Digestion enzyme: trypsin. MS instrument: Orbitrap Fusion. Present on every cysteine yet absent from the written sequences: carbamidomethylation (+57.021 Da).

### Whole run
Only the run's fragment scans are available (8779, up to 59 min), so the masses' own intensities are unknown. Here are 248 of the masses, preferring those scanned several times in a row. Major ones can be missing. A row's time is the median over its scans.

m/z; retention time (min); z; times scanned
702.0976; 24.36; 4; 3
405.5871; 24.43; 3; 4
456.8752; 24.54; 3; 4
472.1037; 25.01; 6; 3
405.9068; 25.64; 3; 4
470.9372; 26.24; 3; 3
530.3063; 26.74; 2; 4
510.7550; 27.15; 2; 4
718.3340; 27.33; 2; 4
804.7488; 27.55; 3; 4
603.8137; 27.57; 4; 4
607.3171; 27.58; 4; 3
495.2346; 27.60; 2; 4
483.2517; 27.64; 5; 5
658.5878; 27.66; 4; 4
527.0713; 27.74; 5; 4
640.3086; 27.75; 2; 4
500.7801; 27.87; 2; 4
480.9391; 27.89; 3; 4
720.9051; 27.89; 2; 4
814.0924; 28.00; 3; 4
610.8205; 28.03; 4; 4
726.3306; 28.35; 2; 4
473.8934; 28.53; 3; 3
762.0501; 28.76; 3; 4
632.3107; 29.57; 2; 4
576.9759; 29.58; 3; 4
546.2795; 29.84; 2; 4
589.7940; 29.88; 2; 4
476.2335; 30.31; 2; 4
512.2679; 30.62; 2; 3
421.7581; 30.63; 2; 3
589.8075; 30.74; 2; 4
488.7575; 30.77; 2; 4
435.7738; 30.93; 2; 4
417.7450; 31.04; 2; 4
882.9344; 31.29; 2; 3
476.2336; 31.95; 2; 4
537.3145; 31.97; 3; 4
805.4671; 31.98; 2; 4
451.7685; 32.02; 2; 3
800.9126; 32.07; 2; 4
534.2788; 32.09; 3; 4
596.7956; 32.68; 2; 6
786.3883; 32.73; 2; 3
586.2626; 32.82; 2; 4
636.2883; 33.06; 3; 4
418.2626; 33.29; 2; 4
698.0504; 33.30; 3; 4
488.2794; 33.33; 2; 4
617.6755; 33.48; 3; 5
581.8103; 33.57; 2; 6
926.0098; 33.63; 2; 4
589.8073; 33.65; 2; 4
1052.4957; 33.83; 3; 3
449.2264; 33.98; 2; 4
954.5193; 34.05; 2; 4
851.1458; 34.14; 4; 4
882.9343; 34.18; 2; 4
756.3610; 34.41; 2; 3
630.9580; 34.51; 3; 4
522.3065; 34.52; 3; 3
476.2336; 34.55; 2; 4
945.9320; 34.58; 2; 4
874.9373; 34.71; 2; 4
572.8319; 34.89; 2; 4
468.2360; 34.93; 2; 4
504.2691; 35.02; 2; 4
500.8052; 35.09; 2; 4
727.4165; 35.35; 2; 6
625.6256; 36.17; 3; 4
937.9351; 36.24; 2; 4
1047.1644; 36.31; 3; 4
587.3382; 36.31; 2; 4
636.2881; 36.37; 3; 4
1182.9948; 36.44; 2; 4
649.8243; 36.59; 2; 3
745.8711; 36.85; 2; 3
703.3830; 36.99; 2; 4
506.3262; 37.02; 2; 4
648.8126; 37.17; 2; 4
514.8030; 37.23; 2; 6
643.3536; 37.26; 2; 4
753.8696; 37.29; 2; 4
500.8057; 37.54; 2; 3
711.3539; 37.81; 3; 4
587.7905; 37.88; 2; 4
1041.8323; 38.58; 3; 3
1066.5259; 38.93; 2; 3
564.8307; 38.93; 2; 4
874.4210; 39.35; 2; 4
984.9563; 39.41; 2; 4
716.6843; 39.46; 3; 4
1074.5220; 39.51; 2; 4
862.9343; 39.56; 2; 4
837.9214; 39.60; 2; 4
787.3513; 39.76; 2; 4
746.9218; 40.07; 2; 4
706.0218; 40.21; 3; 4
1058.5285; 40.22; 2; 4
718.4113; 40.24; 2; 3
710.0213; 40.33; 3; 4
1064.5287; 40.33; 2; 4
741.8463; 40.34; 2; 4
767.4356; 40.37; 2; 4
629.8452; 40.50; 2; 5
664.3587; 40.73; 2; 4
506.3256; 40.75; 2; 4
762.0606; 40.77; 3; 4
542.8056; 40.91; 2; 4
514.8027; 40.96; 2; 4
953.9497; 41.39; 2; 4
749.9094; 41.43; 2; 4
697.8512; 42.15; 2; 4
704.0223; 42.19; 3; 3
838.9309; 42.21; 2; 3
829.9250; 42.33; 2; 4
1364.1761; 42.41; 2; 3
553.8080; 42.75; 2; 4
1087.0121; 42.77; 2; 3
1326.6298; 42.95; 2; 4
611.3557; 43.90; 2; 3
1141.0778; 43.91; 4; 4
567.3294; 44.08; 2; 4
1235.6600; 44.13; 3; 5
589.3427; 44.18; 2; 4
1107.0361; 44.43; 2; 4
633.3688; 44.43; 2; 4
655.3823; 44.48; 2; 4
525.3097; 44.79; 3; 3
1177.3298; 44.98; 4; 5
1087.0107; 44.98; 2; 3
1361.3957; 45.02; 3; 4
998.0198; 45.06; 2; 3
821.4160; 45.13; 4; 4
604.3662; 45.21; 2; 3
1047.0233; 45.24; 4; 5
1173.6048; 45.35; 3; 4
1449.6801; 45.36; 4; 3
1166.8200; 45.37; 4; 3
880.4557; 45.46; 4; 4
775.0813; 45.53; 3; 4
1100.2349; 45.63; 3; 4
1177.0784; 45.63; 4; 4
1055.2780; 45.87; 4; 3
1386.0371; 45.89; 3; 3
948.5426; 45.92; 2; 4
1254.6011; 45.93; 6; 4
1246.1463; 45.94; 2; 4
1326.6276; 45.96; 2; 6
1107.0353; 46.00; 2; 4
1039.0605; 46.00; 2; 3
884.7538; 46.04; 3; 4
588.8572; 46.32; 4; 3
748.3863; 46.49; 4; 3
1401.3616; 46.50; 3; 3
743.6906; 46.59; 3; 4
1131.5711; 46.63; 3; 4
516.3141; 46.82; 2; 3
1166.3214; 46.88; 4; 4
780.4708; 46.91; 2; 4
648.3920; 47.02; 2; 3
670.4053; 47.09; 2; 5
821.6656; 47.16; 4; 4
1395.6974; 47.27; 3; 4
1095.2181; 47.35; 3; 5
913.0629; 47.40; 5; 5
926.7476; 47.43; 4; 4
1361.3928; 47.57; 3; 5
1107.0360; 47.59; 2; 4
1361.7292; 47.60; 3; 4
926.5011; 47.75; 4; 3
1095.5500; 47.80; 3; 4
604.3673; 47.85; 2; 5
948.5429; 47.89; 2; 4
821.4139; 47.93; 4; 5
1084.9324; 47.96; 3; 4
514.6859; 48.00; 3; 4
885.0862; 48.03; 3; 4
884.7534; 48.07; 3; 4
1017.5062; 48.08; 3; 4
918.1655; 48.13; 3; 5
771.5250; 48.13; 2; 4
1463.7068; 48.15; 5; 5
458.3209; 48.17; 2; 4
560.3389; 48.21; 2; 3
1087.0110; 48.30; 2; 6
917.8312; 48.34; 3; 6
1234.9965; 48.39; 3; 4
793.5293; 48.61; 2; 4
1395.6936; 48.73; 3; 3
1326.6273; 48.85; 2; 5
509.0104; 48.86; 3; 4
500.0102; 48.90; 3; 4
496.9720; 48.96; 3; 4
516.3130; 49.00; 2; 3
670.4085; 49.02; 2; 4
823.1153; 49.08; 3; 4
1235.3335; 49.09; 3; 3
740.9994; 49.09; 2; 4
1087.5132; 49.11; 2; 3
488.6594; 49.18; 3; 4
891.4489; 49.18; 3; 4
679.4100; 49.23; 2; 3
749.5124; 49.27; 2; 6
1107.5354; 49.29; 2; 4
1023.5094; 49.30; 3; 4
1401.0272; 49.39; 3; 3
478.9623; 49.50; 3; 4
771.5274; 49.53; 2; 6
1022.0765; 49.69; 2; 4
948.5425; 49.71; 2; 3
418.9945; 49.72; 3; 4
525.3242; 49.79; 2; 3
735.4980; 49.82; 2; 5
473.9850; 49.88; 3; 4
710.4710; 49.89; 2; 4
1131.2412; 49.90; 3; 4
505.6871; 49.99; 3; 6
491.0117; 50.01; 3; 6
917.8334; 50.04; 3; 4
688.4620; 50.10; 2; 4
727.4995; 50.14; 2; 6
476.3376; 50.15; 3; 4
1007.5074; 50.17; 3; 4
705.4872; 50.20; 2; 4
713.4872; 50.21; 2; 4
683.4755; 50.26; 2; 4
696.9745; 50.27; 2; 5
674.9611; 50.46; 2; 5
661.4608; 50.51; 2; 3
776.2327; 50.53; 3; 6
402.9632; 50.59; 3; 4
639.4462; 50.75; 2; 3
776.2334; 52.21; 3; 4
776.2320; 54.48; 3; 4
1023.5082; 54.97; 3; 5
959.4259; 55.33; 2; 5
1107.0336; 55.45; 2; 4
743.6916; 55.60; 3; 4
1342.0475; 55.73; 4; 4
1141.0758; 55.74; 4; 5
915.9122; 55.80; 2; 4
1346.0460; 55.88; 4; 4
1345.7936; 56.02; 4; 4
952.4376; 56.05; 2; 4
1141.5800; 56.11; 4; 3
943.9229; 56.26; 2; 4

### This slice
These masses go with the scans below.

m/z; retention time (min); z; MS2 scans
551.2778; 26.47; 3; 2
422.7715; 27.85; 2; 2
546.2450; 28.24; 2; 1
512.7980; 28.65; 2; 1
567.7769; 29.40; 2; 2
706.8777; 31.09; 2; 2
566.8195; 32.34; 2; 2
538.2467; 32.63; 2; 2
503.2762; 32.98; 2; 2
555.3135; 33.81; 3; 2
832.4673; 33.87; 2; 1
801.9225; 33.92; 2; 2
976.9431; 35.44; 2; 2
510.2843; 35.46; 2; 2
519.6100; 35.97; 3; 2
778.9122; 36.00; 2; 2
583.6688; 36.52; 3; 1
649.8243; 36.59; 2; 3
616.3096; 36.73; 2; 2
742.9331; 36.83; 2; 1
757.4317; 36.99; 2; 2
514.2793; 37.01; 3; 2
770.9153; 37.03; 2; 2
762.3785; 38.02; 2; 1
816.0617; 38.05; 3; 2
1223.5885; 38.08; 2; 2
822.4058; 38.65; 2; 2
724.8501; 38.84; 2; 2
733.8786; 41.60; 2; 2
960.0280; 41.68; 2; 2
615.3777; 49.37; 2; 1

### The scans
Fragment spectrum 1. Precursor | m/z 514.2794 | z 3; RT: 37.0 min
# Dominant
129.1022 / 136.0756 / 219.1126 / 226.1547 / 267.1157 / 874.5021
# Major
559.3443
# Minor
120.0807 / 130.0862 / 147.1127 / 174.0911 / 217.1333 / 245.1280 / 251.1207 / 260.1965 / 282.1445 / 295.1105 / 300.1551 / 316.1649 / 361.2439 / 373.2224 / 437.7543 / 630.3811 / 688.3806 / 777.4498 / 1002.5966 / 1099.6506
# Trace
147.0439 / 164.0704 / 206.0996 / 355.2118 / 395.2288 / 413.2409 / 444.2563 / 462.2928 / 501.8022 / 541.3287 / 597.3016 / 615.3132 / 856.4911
Ion assignments:
mz,ion
147.1127,y1 +K
260.1965,y2 +L
361.2439,y3 +T
462.2928,y4 +T
559.3443,y5 +P
630.3811,y6 +A
777.4498,y7 +F
874.5021,y8 +P
437.7543,y8²⁺
1002.5966,y9 +K
501.8022,y9²⁺
1099.6506,y10 +P
295.1105,b2 +YM
129.1022,y1-H2O
130.0862,y1-NH3
541.3287,y5-H2O
856.4911,y8-H2O
267.1157,a2
217.1333,FP-CO internal
219.1126,FA internal
226.1547,PK internal
245.1280,FP internal
282.1445,PTT-H2O internal
300.1551,PTT internal
316.1649,PFA internal
373.2224,FPK internal
413.2409,PTTL internal
444.2563,KPFA internal
615.3132,PFAPTT internal
120.0807,Imm-F
136.0756,Imm-Y
Candidate: YMFPKPFAPTTLK [99%]

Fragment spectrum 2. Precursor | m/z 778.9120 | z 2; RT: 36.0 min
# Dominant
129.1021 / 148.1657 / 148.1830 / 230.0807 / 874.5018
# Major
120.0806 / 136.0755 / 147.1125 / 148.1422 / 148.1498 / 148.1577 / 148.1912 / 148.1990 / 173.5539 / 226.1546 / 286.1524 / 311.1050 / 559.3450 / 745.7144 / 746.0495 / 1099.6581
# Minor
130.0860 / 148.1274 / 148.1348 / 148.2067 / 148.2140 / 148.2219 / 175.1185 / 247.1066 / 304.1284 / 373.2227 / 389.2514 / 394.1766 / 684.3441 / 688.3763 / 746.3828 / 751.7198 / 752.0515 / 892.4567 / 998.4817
Compared with scan 1, this peptide measures about 15.99 Da heavier. Shared peaks include that scan's y1, y5, y8 and y10. Shifted by that mass: scan 1's b2 to 311.1050.
Ion assignments:
mz,ion
147.1125,y1 +K
559.3450,y5
874.5018,y8 +PFA
1099.6581,y10 +PK
311.1050,b2 +YM[Oxidation]
998.4817,b8
129.1021,y1-H2O
130.0860,y1-NH3
688.3763,y12-H2O²⁺
247.1066,b2-CH4SO
394.1766,b3-CH4SO
373.2227,FPK internal
120.0806,Imm-F
136.0755,Imm-Y
Candidate: YM[Oxidation]FPKPFAPTTLK [90%]

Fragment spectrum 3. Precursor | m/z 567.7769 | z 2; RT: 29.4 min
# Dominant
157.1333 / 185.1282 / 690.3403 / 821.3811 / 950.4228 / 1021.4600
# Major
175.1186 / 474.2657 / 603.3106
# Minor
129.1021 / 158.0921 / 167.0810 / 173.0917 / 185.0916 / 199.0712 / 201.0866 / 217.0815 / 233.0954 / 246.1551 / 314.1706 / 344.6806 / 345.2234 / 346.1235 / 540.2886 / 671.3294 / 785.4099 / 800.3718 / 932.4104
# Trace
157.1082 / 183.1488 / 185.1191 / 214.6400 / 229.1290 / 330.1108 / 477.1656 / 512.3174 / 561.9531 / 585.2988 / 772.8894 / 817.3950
Ion assignments: none
Candidate: unassigned

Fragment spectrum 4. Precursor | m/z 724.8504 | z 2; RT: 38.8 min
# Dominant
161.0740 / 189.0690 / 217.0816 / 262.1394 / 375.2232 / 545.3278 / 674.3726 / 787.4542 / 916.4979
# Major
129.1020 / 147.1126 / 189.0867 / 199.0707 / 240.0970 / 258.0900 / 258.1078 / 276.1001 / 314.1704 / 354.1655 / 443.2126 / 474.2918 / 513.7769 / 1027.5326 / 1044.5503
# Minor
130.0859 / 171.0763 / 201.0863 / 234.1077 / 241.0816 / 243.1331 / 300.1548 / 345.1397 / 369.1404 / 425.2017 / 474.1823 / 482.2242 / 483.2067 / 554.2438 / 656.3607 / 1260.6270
Ion assignments:
mz,ion
147.1126,y1 +K
262.1394,y2 +D
375.2232,y3 +L
474.2918,y4 +V
545.3278,y5 +A
674.3726,y6 +E
787.4542,y7 +I
916.4979,y8 +E
1044.5503,y9 +Q
1260.6270,y11 +SE
189.0690,b2 +GM
276.1001,b3 +S
129.1020,y1-H2O
130.0859,y1-NH3
656.3607,y6-H2O
1027.5326,y9-NH3
513.7769,y9-H2O²⁺
258.0900,b3-H2O
161.0740,a2
189.0867,SE-CO internal
199.0707,SE-H2O internal
201.0863,EA internal
217.0816,SE internal
240.0970,EQ-H2O internal
243.1331,EI internal
258.1078,EQ internal
300.1548,EAV internal
314.1704,IEA internal
345.1397,SEQ internal
443.2126,EIEA internal
474.1823,SEQE internal
Candidate: GMSEQEIEAVLDK [99%]

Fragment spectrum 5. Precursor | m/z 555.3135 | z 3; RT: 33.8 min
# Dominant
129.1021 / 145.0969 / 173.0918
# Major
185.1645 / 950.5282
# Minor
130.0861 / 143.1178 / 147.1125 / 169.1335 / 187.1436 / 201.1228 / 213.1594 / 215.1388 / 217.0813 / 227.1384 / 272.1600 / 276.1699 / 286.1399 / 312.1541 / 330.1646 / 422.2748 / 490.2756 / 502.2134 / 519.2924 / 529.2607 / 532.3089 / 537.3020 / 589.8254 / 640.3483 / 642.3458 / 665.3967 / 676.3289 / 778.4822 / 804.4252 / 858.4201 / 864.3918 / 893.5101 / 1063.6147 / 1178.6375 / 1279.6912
Ion assignments:
mz,ion
147.1125,y1 +K
422.2748,y3 +FK
537.3020,y4 +D
665.3967,y5 +K
778.4822,y6 +I
893.5101,y7 +D
950.5282,y8 +G
1063.6147,y9 +I
532.3089,y9²⁺
1178.6375,y10 +D
589.8254,y10²⁺
1279.6912,y11 +T
640.3483,y11²⁺
173.0918,b2 +TA
272.1600,b3 +V
129.1021,y1-H2O
130.0861,y1-NH3
519.2924,y4-H2O
145.0969,a2
185.1645,VI-CO internal
187.1436,IT-CO internal
213.1594,VI internal
215.1388,IT internal
217.0813,TD internal
276.1699,FK internal
286.1399,DIG internal
312.1541,ITD-H2O internal
330.1646,ITD internal
Candidate: TAVITDIGDIKDFKK [99%]

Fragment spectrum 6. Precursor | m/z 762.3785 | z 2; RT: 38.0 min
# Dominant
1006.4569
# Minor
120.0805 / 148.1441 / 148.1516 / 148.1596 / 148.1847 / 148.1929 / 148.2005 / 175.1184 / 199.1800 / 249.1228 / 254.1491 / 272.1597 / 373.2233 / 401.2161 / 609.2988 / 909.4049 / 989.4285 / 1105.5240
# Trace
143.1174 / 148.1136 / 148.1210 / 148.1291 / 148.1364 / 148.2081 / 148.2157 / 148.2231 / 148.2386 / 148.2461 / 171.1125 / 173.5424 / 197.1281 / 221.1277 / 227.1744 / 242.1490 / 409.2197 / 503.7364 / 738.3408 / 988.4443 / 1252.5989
Ion assignments:
mz,ion
175.1184,y1 +R
409.2197,y3 +FS
609.2988,y5 +AE
738.3408,y6 +E
909.4049,y8 +GN
1006.4569,y9 +P
503.7364,y9²⁺
1105.5240,y10 +V
1252.5989,y11 +F
171.1125,b2 +GL
272.1597,b3 +T
988.4443,y9-H2O
989.4285,y9-NH3
254.1491,b3-H2O
401.2161,b4-H2O
143.1174,a2
197.1281,VP internal
221.1277,TF-CO internal
249.1228,TF internal
120.0805,Imm-F
Candidate: GLTFVPGNEAEFSR [99%]

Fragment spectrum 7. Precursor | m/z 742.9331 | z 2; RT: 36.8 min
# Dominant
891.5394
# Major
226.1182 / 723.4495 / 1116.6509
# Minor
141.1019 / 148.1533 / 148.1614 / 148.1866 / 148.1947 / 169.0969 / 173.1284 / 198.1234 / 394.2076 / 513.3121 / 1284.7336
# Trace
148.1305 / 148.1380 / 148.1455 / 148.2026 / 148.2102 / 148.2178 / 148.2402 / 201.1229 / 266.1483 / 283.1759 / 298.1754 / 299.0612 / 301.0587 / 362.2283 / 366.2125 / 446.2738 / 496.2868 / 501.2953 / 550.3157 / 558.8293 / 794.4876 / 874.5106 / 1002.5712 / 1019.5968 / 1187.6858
Ion assignments:
mz,ion
513.3121,y4
723.4495,y6 +PI
794.4876,y7 +A
891.5394,y8 +P
446.2738,y8²⁺
1019.5968,y9 +Q
1116.6509,y10 +P
558.8293,y10²⁺
1187.6858,y11 +A
1284.7336,y12 +P
201.1229,b2 +SL
298.1754,b3 +P
496.2868,y4-NH3
874.5106,y8-NH3
1002.5712,y9-NH3
550.3157,y10-NH3²⁺
173.1284,a2
141.1019,PA-CO internal
169.0969,PA internal
198.1234,PQ-CO internal
226.1182,PQ internal
266.1483,PAP internal
394.2076,PAPQ internal
Candidate: SLPAPQPAPIPQLR [99%]

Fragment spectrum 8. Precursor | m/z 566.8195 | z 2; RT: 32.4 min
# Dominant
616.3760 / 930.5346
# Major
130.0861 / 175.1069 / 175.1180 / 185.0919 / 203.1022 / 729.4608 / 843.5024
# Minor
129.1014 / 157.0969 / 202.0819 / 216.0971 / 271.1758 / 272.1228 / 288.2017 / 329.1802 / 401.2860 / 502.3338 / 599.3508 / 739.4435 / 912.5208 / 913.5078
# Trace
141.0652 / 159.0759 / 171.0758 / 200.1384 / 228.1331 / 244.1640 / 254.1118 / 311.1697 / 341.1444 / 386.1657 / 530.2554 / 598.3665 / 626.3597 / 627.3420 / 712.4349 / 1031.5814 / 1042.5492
Ion assignments:
mz,ion
175.1180,y1 +R
288.2017,y2 +I
401.2860,y3 +L
502.3338,y4 +T
616.3760,y5 +N
729.4608,y6 +I
843.5024,y7 +N
930.5346,y8 +S
1031.5814,y9 +T
203.1022,b2 +TT
271.1758,y2-NH3
598.3665,y5-H2O
599.3508,y5-NH3
712.4349,y6-NH3
912.5208,y8-H2O
913.5078,y8-NH3
185.0919,b2-H2O
272.1228,b3-H2O
386.1657,b4-H2O
175.1069,a2
200.1384,NI-CO internal
202.0819,SN internal
216.0971,NT internal
228.1331,NI internal
311.1697,INT-H2O internal
329.1802,INT internal
Candidate: TTSNINTLIR [99%]

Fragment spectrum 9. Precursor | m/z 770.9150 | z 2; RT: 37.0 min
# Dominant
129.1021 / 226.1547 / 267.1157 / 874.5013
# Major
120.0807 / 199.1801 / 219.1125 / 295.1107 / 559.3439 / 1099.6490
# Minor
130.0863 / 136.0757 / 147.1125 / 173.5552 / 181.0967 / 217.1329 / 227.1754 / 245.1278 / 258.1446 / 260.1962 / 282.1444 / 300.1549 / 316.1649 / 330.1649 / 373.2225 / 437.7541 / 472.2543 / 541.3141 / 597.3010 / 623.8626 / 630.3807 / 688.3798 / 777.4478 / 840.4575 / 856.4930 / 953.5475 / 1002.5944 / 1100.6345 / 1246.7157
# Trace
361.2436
Same neutral mass as scan 1, in a different charge state and at about the same time. Recurring here: scan 1's y3, y5, y6, y7, y8, y8²⁺, y9 and y10.
Ion assignments:
mz,ion
147.1125,y1 +K
260.1962,y2 +L
361.2436,y3 +T
559.3439,y5 +PT
630.3807,y6 +A
777.4478,y7 +F
874.5013,y8 +P
437.7541,y8²⁺
1002.5944,y9 +K
1099.6490,y10 +P
1246.7157,y11 +F
623.8626,y11²⁺
295.1107,b2 +YM
129.1021,y1-H2O
130.0863,y1-NH3
856.4930,y8-H2O
267.1157,a2
217.1329,FP-CO internal
219.1125,FA internal
226.1547,PK internal
245.1278,FP internal
282.1444,PTT-H2O internal
300.1549,PTT internal
316.1649,PFA internal
373.2225,FPK internal
541.3141,PKPFA internal
120.0807,Imm-F
136.0757,Imm-Y
Candidate: YMFPKPFAPTTLK [99%]

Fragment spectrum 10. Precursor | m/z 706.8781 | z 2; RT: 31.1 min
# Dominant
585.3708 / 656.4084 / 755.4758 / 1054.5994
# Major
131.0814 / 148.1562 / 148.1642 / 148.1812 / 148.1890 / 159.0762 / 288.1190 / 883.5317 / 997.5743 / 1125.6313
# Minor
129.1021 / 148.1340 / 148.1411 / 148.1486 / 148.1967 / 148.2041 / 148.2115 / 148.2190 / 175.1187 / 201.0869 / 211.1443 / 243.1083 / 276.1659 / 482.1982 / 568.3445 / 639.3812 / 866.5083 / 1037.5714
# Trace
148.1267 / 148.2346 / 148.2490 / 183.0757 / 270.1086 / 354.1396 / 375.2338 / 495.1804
Ion assignments:
mz,ion
175.1187,y1 +R
276.1659,y2 +T
375.2338,y3 +V
585.3708,y5 +PL
656.4084,y6 +A
755.4758,y7 +V
883.5317,y8 +Q
997.5743,y9 +N
1054.5994,y10 +G
1125.6313,y11 +A
159.0762,b2 +SA
288.1190,b3 +E
568.3445,y5-NH3
639.3812,y6-NH3
866.5083,y8-NH3
1037.5714,y10-NH3
270.1086,b3-H2O
131.0814,a2
183.0757,AE-H2O internal
201.0869,AE internal
211.1443,PL internal
243.1083,NQ internal
Candidate: SAEAGNQVAPLVTR [99%]

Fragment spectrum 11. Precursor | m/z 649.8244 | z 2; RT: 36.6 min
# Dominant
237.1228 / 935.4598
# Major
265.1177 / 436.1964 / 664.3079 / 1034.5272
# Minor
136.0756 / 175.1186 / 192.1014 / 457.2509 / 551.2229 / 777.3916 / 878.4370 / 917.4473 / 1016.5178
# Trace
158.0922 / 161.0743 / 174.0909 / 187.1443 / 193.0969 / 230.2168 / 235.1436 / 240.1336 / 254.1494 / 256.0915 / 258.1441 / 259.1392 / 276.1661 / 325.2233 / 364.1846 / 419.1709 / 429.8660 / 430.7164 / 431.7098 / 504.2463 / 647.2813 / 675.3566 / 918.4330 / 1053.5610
Ion assignments:
mz,ion
175.1186,y1 +R
276.1661,y2 +T
436.1964,y3 +C
551.2229,y4 +D
664.3079,y5 +L
777.3916,y6 +L
878.4370,y7 +T
935.4598,y8 +G
1034.5272,y9 +V
265.1177,b2 +TY
364.1846,b3 +V
158.0922,y1-NH3
259.1392,y2-NH3
419.1709,y3-NH3
647.2813,y5-NH3
430.7164,y7-H2O²⁺
917.4473,y8-H2O
918.4330,y8-NH3
1016.5178,y9-H2O
504.2463,b5-H2O
237.1228,a2
240.1336,VGT-H2O internal
258.1441,VGT internal
136.0756,Imm-Y
Candidate: TYVGTLLDCTR [99%]

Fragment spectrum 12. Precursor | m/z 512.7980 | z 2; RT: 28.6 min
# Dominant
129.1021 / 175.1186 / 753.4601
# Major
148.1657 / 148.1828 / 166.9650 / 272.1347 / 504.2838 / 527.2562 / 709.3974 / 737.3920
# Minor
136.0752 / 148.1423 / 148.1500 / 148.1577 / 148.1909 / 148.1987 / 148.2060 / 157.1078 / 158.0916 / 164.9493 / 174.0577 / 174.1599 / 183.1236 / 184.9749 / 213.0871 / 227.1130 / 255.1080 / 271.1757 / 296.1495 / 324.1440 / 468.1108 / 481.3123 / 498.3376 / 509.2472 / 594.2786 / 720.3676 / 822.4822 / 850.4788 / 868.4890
Ion assignments:
mz,ion
175.1186,y1 +R
498.3376,y4 +PLL
753.4601,y7 +PAS
868.4890,y8 +D
272.1347,b2 +RD
527.2562,b5 +PAS
737.3920,b7 +PL
850.4788,b8 +L
157.1078,y1-H2O
158.0916,y1-NH3
271.1757,y2-NH3
481.3123,y4-NH3
255.1080,b2-NH3
509.2472,b5-H2O
720.3676,b7-NH3
709.3974,a7
822.4822,a8
504.2838,precursor-NH3²⁺
213.0871,DP internal
Candidate: RDPASPLLR [99%]

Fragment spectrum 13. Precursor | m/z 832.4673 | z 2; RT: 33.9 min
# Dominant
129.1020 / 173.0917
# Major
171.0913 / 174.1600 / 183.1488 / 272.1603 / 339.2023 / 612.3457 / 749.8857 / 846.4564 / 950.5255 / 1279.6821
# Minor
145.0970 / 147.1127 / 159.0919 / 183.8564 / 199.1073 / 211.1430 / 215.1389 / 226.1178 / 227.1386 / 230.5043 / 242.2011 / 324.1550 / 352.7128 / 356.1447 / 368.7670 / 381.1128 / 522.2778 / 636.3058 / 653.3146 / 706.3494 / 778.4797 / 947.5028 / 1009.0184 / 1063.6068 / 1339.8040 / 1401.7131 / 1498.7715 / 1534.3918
Same neutral mass as scan 5, in a different charge state and at about the same time. Recurring here: scan 5's b2, b3, y1, y6, y8, y9 and y11.
Ion assignments:
mz,ion
147.1127,y1 +K
778.4797,y6
950.5255,y8 +GD
1063.6068,y9 +I
1279.6821,y11 +TD
173.0917,b2 +TA
272.1603,b3 +V
129.1020,y1-H2O
145.0970,a2
Candidate: TAVITDIGDIKDFKK [99%]

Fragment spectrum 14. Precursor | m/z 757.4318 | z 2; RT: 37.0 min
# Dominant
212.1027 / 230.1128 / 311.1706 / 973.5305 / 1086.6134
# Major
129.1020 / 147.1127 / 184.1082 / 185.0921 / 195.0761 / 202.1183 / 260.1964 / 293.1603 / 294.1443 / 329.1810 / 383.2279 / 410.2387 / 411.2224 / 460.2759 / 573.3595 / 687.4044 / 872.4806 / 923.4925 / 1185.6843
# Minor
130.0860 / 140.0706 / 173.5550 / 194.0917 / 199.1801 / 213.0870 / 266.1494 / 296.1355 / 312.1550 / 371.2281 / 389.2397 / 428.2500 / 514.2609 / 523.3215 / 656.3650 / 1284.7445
Ion assignments:
mz,ion
147.1127,y1 +K
260.1964,y2 +L
389.2397,y3 +E
460.2759,y4 +A
573.3595,y5 +L
687.4044,y6 +N
872.4806,y8 +NA
973.5305,y9 +T
1086.6134,y10 +L
1185.6843,y11 +V
1284.7445,y12 +V
230.1128,b2 +QT
329.1810,b3 +V
428.2500,b4 +V
129.1020,y1-H2O
130.0860,y1-NH3
371.2281,y3-H2O
212.1027,b2-H2O
213.0870,b2-NH3
311.1706,b3-H2O
312.1550,b3-NH3
410.2387,b4-H2O
411.2224,b4-NH3
523.3215,b5-H2O
923.4925,b9-H2O
202.1183,a2
Candidate: QTVVLTNANLAELK [99%]

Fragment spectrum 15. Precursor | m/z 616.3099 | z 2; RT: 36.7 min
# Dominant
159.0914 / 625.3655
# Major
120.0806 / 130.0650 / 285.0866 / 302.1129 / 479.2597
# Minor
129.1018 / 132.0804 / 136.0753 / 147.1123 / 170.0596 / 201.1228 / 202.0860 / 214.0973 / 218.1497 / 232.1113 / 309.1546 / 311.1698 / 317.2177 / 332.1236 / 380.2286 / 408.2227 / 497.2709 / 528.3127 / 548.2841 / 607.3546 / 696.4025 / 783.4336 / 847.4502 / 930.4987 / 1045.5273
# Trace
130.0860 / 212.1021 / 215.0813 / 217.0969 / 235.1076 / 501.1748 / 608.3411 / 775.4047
Ion assignments:
mz,ion
147.1123,y1 +K
218.1497,y2 +A
317.2177,y3 +V
528.3127,y5 +PN
625.3655,y6 +P
696.4025,y7 +A
783.4336,y8 +S
930.4987,y9 +F
1045.5273,y10 +D
302.1129,b2 +WD
129.1018,y1-H2O
130.0860,y1-NH3
201.1228,y2-NH3
608.3411,y6-NH3
212.1021,PN internal
217.0969,FS-H2O internal
235.1076,FS internal
309.1546,PPN internal
311.1698,PNV internal
408.2227,PPNV internal
479.2597,PPNVA internal
120.0806,Imm-F
159.0914,Imm-W
Candidate: WDFSAPPNVAK [99%]

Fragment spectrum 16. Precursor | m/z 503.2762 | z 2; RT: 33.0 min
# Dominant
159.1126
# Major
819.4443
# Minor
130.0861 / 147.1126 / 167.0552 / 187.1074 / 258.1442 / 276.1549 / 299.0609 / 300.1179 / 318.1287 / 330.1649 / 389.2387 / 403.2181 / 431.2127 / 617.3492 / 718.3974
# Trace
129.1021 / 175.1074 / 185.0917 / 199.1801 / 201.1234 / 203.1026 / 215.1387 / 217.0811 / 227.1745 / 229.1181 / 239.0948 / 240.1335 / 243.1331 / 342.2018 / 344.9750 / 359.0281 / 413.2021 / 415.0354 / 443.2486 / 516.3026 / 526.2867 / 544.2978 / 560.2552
Ion assignments:
mz,ion
147.1126,y1 +K
276.1549,y2 +E
389.2387,y3 +L
617.3492,y5 +DL
718.3974,y6 +T
819.4443,y7 +T
187.1074,b2 +SV
129.1021,y1-H2O
130.0861,y1-NH3
258.1442,y2-H2O
159.1126,a2
175.1074,TT-CO internal
185.0917,TT-H2O internal
199.1801,LL-CO internal
201.1234,VT internal
203.1026,TT internal
215.1387,LE-CO internal
217.0811,TD internal
227.1745,LL internal
229.1181,DL internal
243.1331,LE internal
300.1179,TTD-H2O internal
318.1287,TTD internal
330.1649,TDL internal
342.2018,DLL internal
431.2127,TTDL internal
443.2486,TDLL internal
Candidate: SVTTDLLEK [99%]

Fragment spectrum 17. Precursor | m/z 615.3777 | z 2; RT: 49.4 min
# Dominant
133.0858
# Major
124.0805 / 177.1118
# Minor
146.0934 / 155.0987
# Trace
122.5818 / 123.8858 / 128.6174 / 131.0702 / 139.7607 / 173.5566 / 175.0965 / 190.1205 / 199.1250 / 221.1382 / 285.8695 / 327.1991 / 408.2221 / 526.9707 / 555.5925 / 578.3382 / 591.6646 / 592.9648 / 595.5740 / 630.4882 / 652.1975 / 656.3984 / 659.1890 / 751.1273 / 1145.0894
Ion assignments: none
Candidate: none found

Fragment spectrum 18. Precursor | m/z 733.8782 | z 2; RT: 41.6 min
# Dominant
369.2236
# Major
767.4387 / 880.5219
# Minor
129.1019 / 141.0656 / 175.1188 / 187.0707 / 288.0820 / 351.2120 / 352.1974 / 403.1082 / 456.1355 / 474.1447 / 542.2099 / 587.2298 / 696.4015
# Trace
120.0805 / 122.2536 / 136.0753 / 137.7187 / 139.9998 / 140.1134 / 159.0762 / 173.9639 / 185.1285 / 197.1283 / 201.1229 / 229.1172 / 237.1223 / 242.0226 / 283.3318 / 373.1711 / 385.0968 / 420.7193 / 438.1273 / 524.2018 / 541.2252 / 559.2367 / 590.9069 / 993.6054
Ion assignments:
mz,ion
175.1188,y1 +R
369.2236,y3 +PP
696.4015,y6 +IVD
767.4387,y7 +A
880.5219,y8 +I
993.6054,y9 +I
187.0707,b2 +AD
474.1447,b5 +GDD
587.2298,b6 +I
351.2120,y3-H2O
352.1974,y3-NH3
456.1355,b5-H2O
159.0762,a2
559.2367,a6
185.1285,IA internal
201.1229,DI-CO internal
229.1172,DI internal
288.0820,DGD internal
403.1082,DGDD internal
Candidate: ADGDDIIAIVDPPR [99%]

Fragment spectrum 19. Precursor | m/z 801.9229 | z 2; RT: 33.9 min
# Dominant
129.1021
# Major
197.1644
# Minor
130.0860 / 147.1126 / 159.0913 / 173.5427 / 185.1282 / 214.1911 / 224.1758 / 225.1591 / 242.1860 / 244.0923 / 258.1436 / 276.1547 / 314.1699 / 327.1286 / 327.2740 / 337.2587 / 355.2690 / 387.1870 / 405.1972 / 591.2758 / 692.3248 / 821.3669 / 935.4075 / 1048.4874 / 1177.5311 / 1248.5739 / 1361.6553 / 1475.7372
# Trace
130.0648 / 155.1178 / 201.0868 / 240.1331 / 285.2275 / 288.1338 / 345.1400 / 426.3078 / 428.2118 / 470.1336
Ion assignments:
mz,ion
147.1126,y1 +K
276.1547,y2 +E
405.1972,y3 +E
591.2758,y4 +W
692.3248,y5 +T
821.3669,y6 +E
935.4075,y7 +N
1048.4874,y8 +L
1177.5311,y9 +E
1248.5739,y10 +A
1361.6553,y11 +I
242.1860,b2 +KI
355.2690,b3 +I
426.3078,b4 +A
129.1021,y1-H2O
130.0860,y1-NH3
258.1436,y2-H2O
387.1870,y3-H2O
224.1758,b2-H2O
225.1591,b2-NH3
337.2587,b3-H2O
214.1911,a2
327.2740,a3
185.1282,IA internal
201.0868,AE internal
244.0923,NE internal
288.1338,TW internal
314.1699,IAE internal
327.1286,NET-H2O internal
345.1400,NET internal
428.2118,AELN internal
159.0913,Imm-W
Candidate: KIIAELNETWEEK [75%] / KLIAELNETWEEK [25%]

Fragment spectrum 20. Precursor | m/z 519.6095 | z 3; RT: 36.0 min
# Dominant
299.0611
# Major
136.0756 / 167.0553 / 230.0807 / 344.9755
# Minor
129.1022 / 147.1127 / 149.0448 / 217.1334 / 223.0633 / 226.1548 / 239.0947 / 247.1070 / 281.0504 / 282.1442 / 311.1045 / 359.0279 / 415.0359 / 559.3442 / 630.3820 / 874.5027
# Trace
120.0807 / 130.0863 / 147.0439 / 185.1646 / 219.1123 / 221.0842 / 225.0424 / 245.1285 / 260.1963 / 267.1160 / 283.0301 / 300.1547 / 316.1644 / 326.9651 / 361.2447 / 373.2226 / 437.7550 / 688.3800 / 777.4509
The same neutral mass as scan 2, in a different charge state and at about the same time. Shared peaks include scan 2's b2, y1, y5 and y8.
Ion assignments:
mz,ion
147.1127,y1 +K
260.1963,y2 +L
361.2447,y3 +T
559.3442,y5 +PT
630.3820,y6 +A
777.4509,y7 +F
874.5027,y8 +P
437.7550,y8²⁺
311.1045,b2 +YM[Oxidation]
129.1022,y1-H2O
130.0863,y1-NH3
688.3800,y12-H2O²⁺
247.1070,b2-CH4SO
282.1442,PTT-H2O internal
300.1547,PTT internal
316.1644,PFA internal
373.2226,FPK internal
120.0807,Imm-F
136.0756,Imm-Y
Candidate: YM[Oxidation]FPKPFAPTTLK [99%]

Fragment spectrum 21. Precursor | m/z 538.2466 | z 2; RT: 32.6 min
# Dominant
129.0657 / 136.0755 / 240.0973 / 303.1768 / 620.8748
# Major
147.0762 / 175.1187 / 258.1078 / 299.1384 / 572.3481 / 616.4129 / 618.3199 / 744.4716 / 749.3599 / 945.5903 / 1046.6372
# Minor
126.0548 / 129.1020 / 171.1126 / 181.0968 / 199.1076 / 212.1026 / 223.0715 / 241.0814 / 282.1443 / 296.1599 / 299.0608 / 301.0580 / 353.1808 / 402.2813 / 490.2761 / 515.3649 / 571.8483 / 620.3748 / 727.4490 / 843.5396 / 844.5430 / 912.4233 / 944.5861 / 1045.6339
Ion assignments:
mz,ion
175.1187,y1 +R
303.1768,y2 +Q
618.3199,y5 +SLD
749.3599,y6 +M
912.4233,y7 +Y
299.1384,a2
136.0755,Imm-Y
Candidate: YYMSLDQR [99%]
Apparently also in the isolation window: EQLPPTTVQTIVKR (3+), giving b2 258.1078, y3 402.2813, y4 515.3649, y5 616.4129, y6 744.4716, y7 843.5396, y8 944.5861, y9 1045.6339

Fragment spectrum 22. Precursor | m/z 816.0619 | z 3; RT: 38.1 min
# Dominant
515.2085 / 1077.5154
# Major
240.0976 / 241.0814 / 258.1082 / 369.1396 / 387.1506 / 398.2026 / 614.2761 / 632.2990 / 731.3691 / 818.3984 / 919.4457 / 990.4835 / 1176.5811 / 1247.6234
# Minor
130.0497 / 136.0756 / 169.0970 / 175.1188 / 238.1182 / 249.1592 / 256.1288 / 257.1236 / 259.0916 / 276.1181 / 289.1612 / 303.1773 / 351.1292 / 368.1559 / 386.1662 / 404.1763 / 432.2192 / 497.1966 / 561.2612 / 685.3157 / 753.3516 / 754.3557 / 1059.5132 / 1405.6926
Ion assignments:
mz,ion
175.1188,y1 +R
303.1773,y2 +Q
432.2192,y3 +E
561.2612,y4 +E
632.2990,y5 +A
731.3691,y6 +V
818.3984,y7 +S
919.4457,y8 +T
990.4835,y9 +A
1077.5154,y10 +S
1176.5811,y11 +V
1247.6234,y12 +A
1405.6926,y14 +SA
130.0497,b1 +[Acetyl]-S
259.0916,b2 +E
387.1506,b3 +Q
515.2085,b4 +Q
614.2761,b5 +V
685.3157,b6 +A
1059.5132,y10-H2O
241.0814,b2-H2O
369.1396,b3-H2O
497.1966,b4-H2O
169.0970,PA internal
238.1182,PAS-H2O internal
240.0976,EQ-H2O internal
256.1288,PAS internal
257.1236,QQ internal
258.1082,EQ internal
368.1559,EQQ-H2O internal
386.1662,EQQ internal
398.2026,PASAA internal
Candidate: [Acetyl]-SEQQVASTPASAAVSATSVAEEQR [99%]

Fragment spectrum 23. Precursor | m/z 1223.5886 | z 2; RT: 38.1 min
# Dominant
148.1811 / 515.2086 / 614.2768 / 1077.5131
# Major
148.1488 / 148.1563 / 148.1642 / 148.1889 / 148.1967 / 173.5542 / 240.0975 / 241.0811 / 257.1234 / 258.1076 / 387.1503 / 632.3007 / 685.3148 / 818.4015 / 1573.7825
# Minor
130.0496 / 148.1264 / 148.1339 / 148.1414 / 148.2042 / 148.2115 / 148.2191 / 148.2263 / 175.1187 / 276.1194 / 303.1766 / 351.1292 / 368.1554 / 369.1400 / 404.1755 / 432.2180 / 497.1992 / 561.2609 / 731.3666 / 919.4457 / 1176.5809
Same neutral mass as scan 22, at another charge and at about the same time. The peaks in common include scan 22's y3, y4, y5, y6, y7, y8, y10 and y11.
Ion assignments:
mz,ion
175.1187,y1 +R
303.1766,y2 +Q
432.2180,y3 +E
561.2609,y4 +E
632.3007,y5 +A
731.3666,y6 +V
818.4015,y7 +S
919.4457,y8 +T
1077.5131,y10 +SA
1176.5809,y11 +V
1573.7825,y16
130.0496,b1 +[Acetyl]-S
387.1503,b3 +EQ
515.2086,b4 +Q
614.2768,b5 +V
685.3148,b6 +A
241.0811,b2-H2O
369.1400,b3-H2O
497.1992,b4-H2O
240.0975,EQ-H2O internal
257.1234,QQ internal
258.1076,EQ internal
Candidate: [Acetyl]-SEQQVASTPASAAVSATSVAEEQR [98%]

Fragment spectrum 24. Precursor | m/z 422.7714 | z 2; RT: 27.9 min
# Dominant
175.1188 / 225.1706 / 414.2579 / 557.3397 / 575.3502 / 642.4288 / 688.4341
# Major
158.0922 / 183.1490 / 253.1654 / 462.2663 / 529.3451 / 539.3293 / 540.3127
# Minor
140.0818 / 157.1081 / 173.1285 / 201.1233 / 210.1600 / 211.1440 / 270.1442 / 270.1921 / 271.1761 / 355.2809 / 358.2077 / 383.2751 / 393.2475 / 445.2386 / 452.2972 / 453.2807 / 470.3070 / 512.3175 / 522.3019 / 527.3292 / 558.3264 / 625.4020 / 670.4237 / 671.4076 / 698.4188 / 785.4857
Ion assignments:
mz,ion
175.1188,y1 +R
462.2663,y4 +SSL
575.3502,y5 +I
688.4341,y6 +L
270.1921,b2 +RL
383.2751,b3 +I
470.3070,b4 +S
557.3397,b5 +S
670.4237,b6 +L
157.1081,y1-H2O
158.0922,y1-NH3
271.1761,y2-NH3
358.2077,y3-NH3
445.2386,y4-NH3
558.3264,y5-NH3
671.4076,y6-NH3
253.1654,b2-NH3
452.2972,b4-H2O
453.2807,b4-NH3
539.3293,b5-H2O
540.3127,b5-NH3
355.2809,a3
529.3451,a5
642.4288,a6
414.2579,precursor-NH3²⁺
173.1285,IS-CO internal
201.1233,IS internal
Candidate: RLISSLR [99%]

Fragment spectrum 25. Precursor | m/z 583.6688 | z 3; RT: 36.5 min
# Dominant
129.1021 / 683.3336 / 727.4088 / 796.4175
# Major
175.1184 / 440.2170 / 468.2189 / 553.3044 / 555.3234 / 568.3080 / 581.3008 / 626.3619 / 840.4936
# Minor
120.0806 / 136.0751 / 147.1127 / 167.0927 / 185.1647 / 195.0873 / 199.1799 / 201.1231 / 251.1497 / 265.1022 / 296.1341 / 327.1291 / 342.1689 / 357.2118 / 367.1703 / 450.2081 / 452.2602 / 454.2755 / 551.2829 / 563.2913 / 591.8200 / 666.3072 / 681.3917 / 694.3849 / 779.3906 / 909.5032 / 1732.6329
Ion assignments:
mz,ion
147.1127,y1 +K
454.2755,y4 +GHI
555.3234,y5 +T
626.3619,y6 +A
727.4088,y7 +T
840.4936,y8 +I
357.2118,b3 +DLK
683.3336,b6 +PDN
342.1689,b6²⁺
796.4175,b7 +L
909.5032,b8 +L
129.1021,y1-H2O
551.2829,b5-H2O
666.3072,b6-NH3
779.3906,b7-NH3
201.1231,a2
167.0927,GH-CO internal
195.0873,GH internal
251.1497,HI internal
296.1341,TGH internal
327.1291,PDN internal
367.1703,ATGH internal
Candidate: DLKPDNLLITATGHIK [99%]

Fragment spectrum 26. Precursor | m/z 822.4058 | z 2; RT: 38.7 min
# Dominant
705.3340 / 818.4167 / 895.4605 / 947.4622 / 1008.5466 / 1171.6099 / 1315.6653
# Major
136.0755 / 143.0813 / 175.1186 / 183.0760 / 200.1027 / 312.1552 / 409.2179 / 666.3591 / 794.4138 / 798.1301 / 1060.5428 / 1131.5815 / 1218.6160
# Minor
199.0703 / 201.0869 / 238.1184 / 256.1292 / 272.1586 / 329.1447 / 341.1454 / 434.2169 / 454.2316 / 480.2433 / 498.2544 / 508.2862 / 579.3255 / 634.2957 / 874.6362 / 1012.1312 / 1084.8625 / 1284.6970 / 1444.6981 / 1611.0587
Ion assignments:
mz,ion
175.1186,y1 +R
434.2169,y3 +QM
634.2957,y5 +AE
705.3340,y6 +A
818.4167,y7 +I
947.4622,y8 +E
1060.5428,y9 +L
1131.5815,y10 +A
1218.6160,y11 +S
1315.6653,y12 +P
1444.6981,y13 +E
200.1027,b2 +AQ
329.1447,b3 +E
183.0760,b2-NH3
143.0813,AA internal
201.0869,AE internal
238.1184,PSA-H2O internal
256.1292,PSA internal
272.1586,SAL internal
498.2544,PSALE internal
Candidate: AQEPSALEIAAEQMR [99%]

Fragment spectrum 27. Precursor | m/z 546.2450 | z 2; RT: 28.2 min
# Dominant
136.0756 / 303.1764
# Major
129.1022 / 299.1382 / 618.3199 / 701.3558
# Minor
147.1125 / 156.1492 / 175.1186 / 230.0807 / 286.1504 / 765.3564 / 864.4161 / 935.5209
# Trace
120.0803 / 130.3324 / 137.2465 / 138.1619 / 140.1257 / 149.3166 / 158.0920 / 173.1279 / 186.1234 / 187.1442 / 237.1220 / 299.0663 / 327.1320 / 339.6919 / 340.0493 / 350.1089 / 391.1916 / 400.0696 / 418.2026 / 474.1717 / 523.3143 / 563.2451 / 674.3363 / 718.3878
Against scan 21, this peptide measures about 16.00 Da heavier. Recurring here: scan 21's y1, y2 and y5. Shifted by that mass: that scan's y6 to 765.3564.
Ion assignments:
mz,ion
175.1186,y1 +R
303.1764,y2 +Q
418.2026,y3 +D
618.3199,y5 +SL
765.3564,y6 +M[Oxidation]
327.1320,b2 +YY
474.1717,b3 +M[Oxidation]
158.0920,y1-NH3
286.1504,y2-NH3
701.3558,y6-CH4SO
864.4161,y7-CH4SO
299.1382,a2
136.0756,Imm-Y
Candidate: YYM[Oxidation]SLDQR [99%]

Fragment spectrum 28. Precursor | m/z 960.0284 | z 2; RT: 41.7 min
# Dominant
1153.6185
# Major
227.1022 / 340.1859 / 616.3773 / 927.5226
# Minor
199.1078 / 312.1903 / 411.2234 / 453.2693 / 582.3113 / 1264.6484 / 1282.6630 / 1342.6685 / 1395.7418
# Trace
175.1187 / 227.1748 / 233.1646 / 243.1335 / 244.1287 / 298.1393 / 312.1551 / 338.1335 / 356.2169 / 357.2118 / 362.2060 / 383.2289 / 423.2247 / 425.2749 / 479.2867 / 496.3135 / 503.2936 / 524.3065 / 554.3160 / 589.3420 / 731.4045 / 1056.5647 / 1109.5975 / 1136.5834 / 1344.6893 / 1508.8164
Ion assignments:
mz,ion
175.1187,y1 +R
503.2936,y4 +NTI
616.3773,y5 +I
731.4045,y6 +D
927.5226,y8 +PV
1056.5647,y9 +E
1153.6185,y10 +P
1282.6630,y11 +E
1395.7418,y12 +L
1508.8164,y13 +I
411.2234,b4
524.3065,b5 +I
1136.5834,y10-NH3
1264.6484,y11-H2O
383.2289,a4
496.3135,a5
199.1078,PE-CO internal
227.1022,PE internal
227.1748,IL internal
243.1335,EI internal
298.1393,APE internal
312.1551,PVD internal
340.1859,PEI internal
356.2169,EIL internal
423.2247,PEPV internal
453.2693,PEIL internal
582.3113,PEILE internal
Candidate: LAPEILEPEPVDINTIR [99%]

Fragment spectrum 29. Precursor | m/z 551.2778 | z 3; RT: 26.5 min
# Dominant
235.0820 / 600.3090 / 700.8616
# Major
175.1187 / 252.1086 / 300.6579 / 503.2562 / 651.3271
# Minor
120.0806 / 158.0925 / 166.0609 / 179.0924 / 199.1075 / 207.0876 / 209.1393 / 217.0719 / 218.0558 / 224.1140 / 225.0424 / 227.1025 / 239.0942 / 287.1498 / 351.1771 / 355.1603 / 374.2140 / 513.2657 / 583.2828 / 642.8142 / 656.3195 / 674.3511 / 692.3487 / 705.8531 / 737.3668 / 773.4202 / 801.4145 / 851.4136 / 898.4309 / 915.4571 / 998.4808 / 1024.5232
Ion assignments:
mz,ion
175.1187,y1 +R
374.2140,y3 +QA
503.2562,y4 +E
600.3090,y5 +P
300.6579,y5²⁺
737.3668,y6 +H
851.4136,y7 +N
998.4808,y8 +F
651.3271,y10²⁺ +FR
700.8616,y11²⁺ +V
513.2657,y12³⁺ +H
252.1086,b2 +NH
351.1771,b3 +V
801.4145,b6 +FRF
915.4571,b7 +N
158.0925,y1-NH3
583.2828,y5-NH3
642.8142,y10-NH3²⁺
692.3487,y11-NH3²⁺
235.0820,b2-NH3
898.4309,b7-NH3
224.1140,a2
773.4202,a6
199.1075,PE-CO internal
227.1025,PE internal
355.1603,PEQ internal
120.0806,Imm-F
Candidate: NHVFRFNHPEQAR [99%]

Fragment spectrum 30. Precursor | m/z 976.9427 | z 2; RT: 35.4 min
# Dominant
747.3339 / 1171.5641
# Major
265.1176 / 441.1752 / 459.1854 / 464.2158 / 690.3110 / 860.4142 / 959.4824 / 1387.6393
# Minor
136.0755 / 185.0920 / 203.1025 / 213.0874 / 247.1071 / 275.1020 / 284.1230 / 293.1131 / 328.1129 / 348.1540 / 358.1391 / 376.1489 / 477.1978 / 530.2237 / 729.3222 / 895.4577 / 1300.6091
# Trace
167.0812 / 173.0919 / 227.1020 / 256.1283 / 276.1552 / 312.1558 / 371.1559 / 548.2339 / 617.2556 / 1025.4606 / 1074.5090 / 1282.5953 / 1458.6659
Ion assignments:
mz,ion
276.1552,y2 +EK
464.2158,y4 +GM
690.3110,y6 +PE
747.3339,y7 +G
860.4142,y8 +L
959.4824,y9 +V
1074.5090,y10 +D
1171.5641,y11 +P
1300.6091,y12 +E
1387.6393,y13 +S
1458.6659,y14 +A
293.1131,b2 +EY
729.3222,y7-H2O
1282.5953,y12-H2O
275.1020,b2-H2O
376.1489,b3-H2O
477.1978,b4-H2O
548.2339,b5-H2O
265.1176,a2
173.0919,TA internal
185.0920,PD-CO internal
203.1025,TT internal
213.0874,PD internal
227.1020,EP internal
284.1230,GPE internal
312.1558,PDV internal
136.0755,Imm-Y
Candidate: EYTTASEPDVLGPEGMEK [99%]

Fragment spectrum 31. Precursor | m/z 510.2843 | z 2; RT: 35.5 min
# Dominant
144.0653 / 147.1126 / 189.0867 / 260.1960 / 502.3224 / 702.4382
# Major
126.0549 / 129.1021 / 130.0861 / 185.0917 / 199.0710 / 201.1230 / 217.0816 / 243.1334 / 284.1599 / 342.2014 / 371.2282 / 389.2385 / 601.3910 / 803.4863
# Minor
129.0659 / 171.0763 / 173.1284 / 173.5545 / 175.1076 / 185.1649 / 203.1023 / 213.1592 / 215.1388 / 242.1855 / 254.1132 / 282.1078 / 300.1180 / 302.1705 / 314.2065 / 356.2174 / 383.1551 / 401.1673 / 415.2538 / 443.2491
Ion assignments:
mz,ion
147.1126,y1 +K
260.1960,y2 +L
389.2385,y3 +E
502.3224,y4 +L
601.3910,y5 +V
702.4382,y6 +T
803.4863,y7 +T
217.0816,b2 +DT
129.1021,y1-H2O
130.0861,y1-NH3
242.1855,y2-H2O
371.2282,y3-H2O
199.0710,b2-H2O
300.1180,b3-H2O
401.1673,b4-H2O
189.0867,a2
173.1284,TV-CO internal
175.1076,TT-CO internal
185.0917,TT-H2O internal
185.1649,VL-CO internal
201.1230,TV internal
203.1023,TT internal
213.1592,VL internal
215.1388,LE-CO internal
243.1334,LE internal
284.1599,TTV-H2O internal
302.1705,TTV internal
314.2065,TVL internal
342.2014,VLE internal
356.2174,LEL internal
415.2538,TTVL internal
443.2491,TVLE internal
Candidate: DTTTVLELK [99%]

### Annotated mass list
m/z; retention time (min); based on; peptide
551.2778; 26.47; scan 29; NHVFRFNHPEQAR
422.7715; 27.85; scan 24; RLISSLR
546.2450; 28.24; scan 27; YYM[Oxidation]SLDQR
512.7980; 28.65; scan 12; RDPASPLLR
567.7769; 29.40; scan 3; no label
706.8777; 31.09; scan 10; SAEAGNQVAPLVTR
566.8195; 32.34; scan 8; TTSNINTLIR
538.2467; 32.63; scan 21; YYMSLDQR
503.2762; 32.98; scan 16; SVTTDLLEK
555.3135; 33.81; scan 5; TAVITDIGDIKDFKK
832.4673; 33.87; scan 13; TAVITDIGDIKDFKK
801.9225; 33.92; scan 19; KIIAELNETWEEK (I or L uncertain)
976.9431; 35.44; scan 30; EYTTASEPDVLGPEGMEK
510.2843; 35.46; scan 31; DTTTVLELK
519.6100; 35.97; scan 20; YM[Oxidation]FPKPFAPTTLK
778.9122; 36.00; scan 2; YM[Oxidation]FPKPFAPTTLK
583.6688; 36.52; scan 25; DLKPDNLLITATGHIK
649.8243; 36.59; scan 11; TYVGTLLDCTR
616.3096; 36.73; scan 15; WDFSAPPNVAK
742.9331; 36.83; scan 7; SLPAPQPAPIPQLR
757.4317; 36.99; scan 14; QTVVLTNANLAELK
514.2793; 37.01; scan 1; YMFPKPFAPTTLK
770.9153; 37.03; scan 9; YMFPKPFAPTTLK
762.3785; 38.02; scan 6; GLTFVPGNEAEFSR
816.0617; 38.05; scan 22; [Acetyl]-SEQQVASTPASAAVSATSVAEEQR
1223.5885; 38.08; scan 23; [Acetyl]-SEQQVASTPASAAVSATSVAEEQR
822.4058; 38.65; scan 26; AQEPSALEIAAEQMR
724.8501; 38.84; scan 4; GMSEQEIEAVLDK
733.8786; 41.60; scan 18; ADGDDIIAIVDPPR
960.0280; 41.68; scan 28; LAPEILEPEPVDINTIR
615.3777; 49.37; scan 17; no label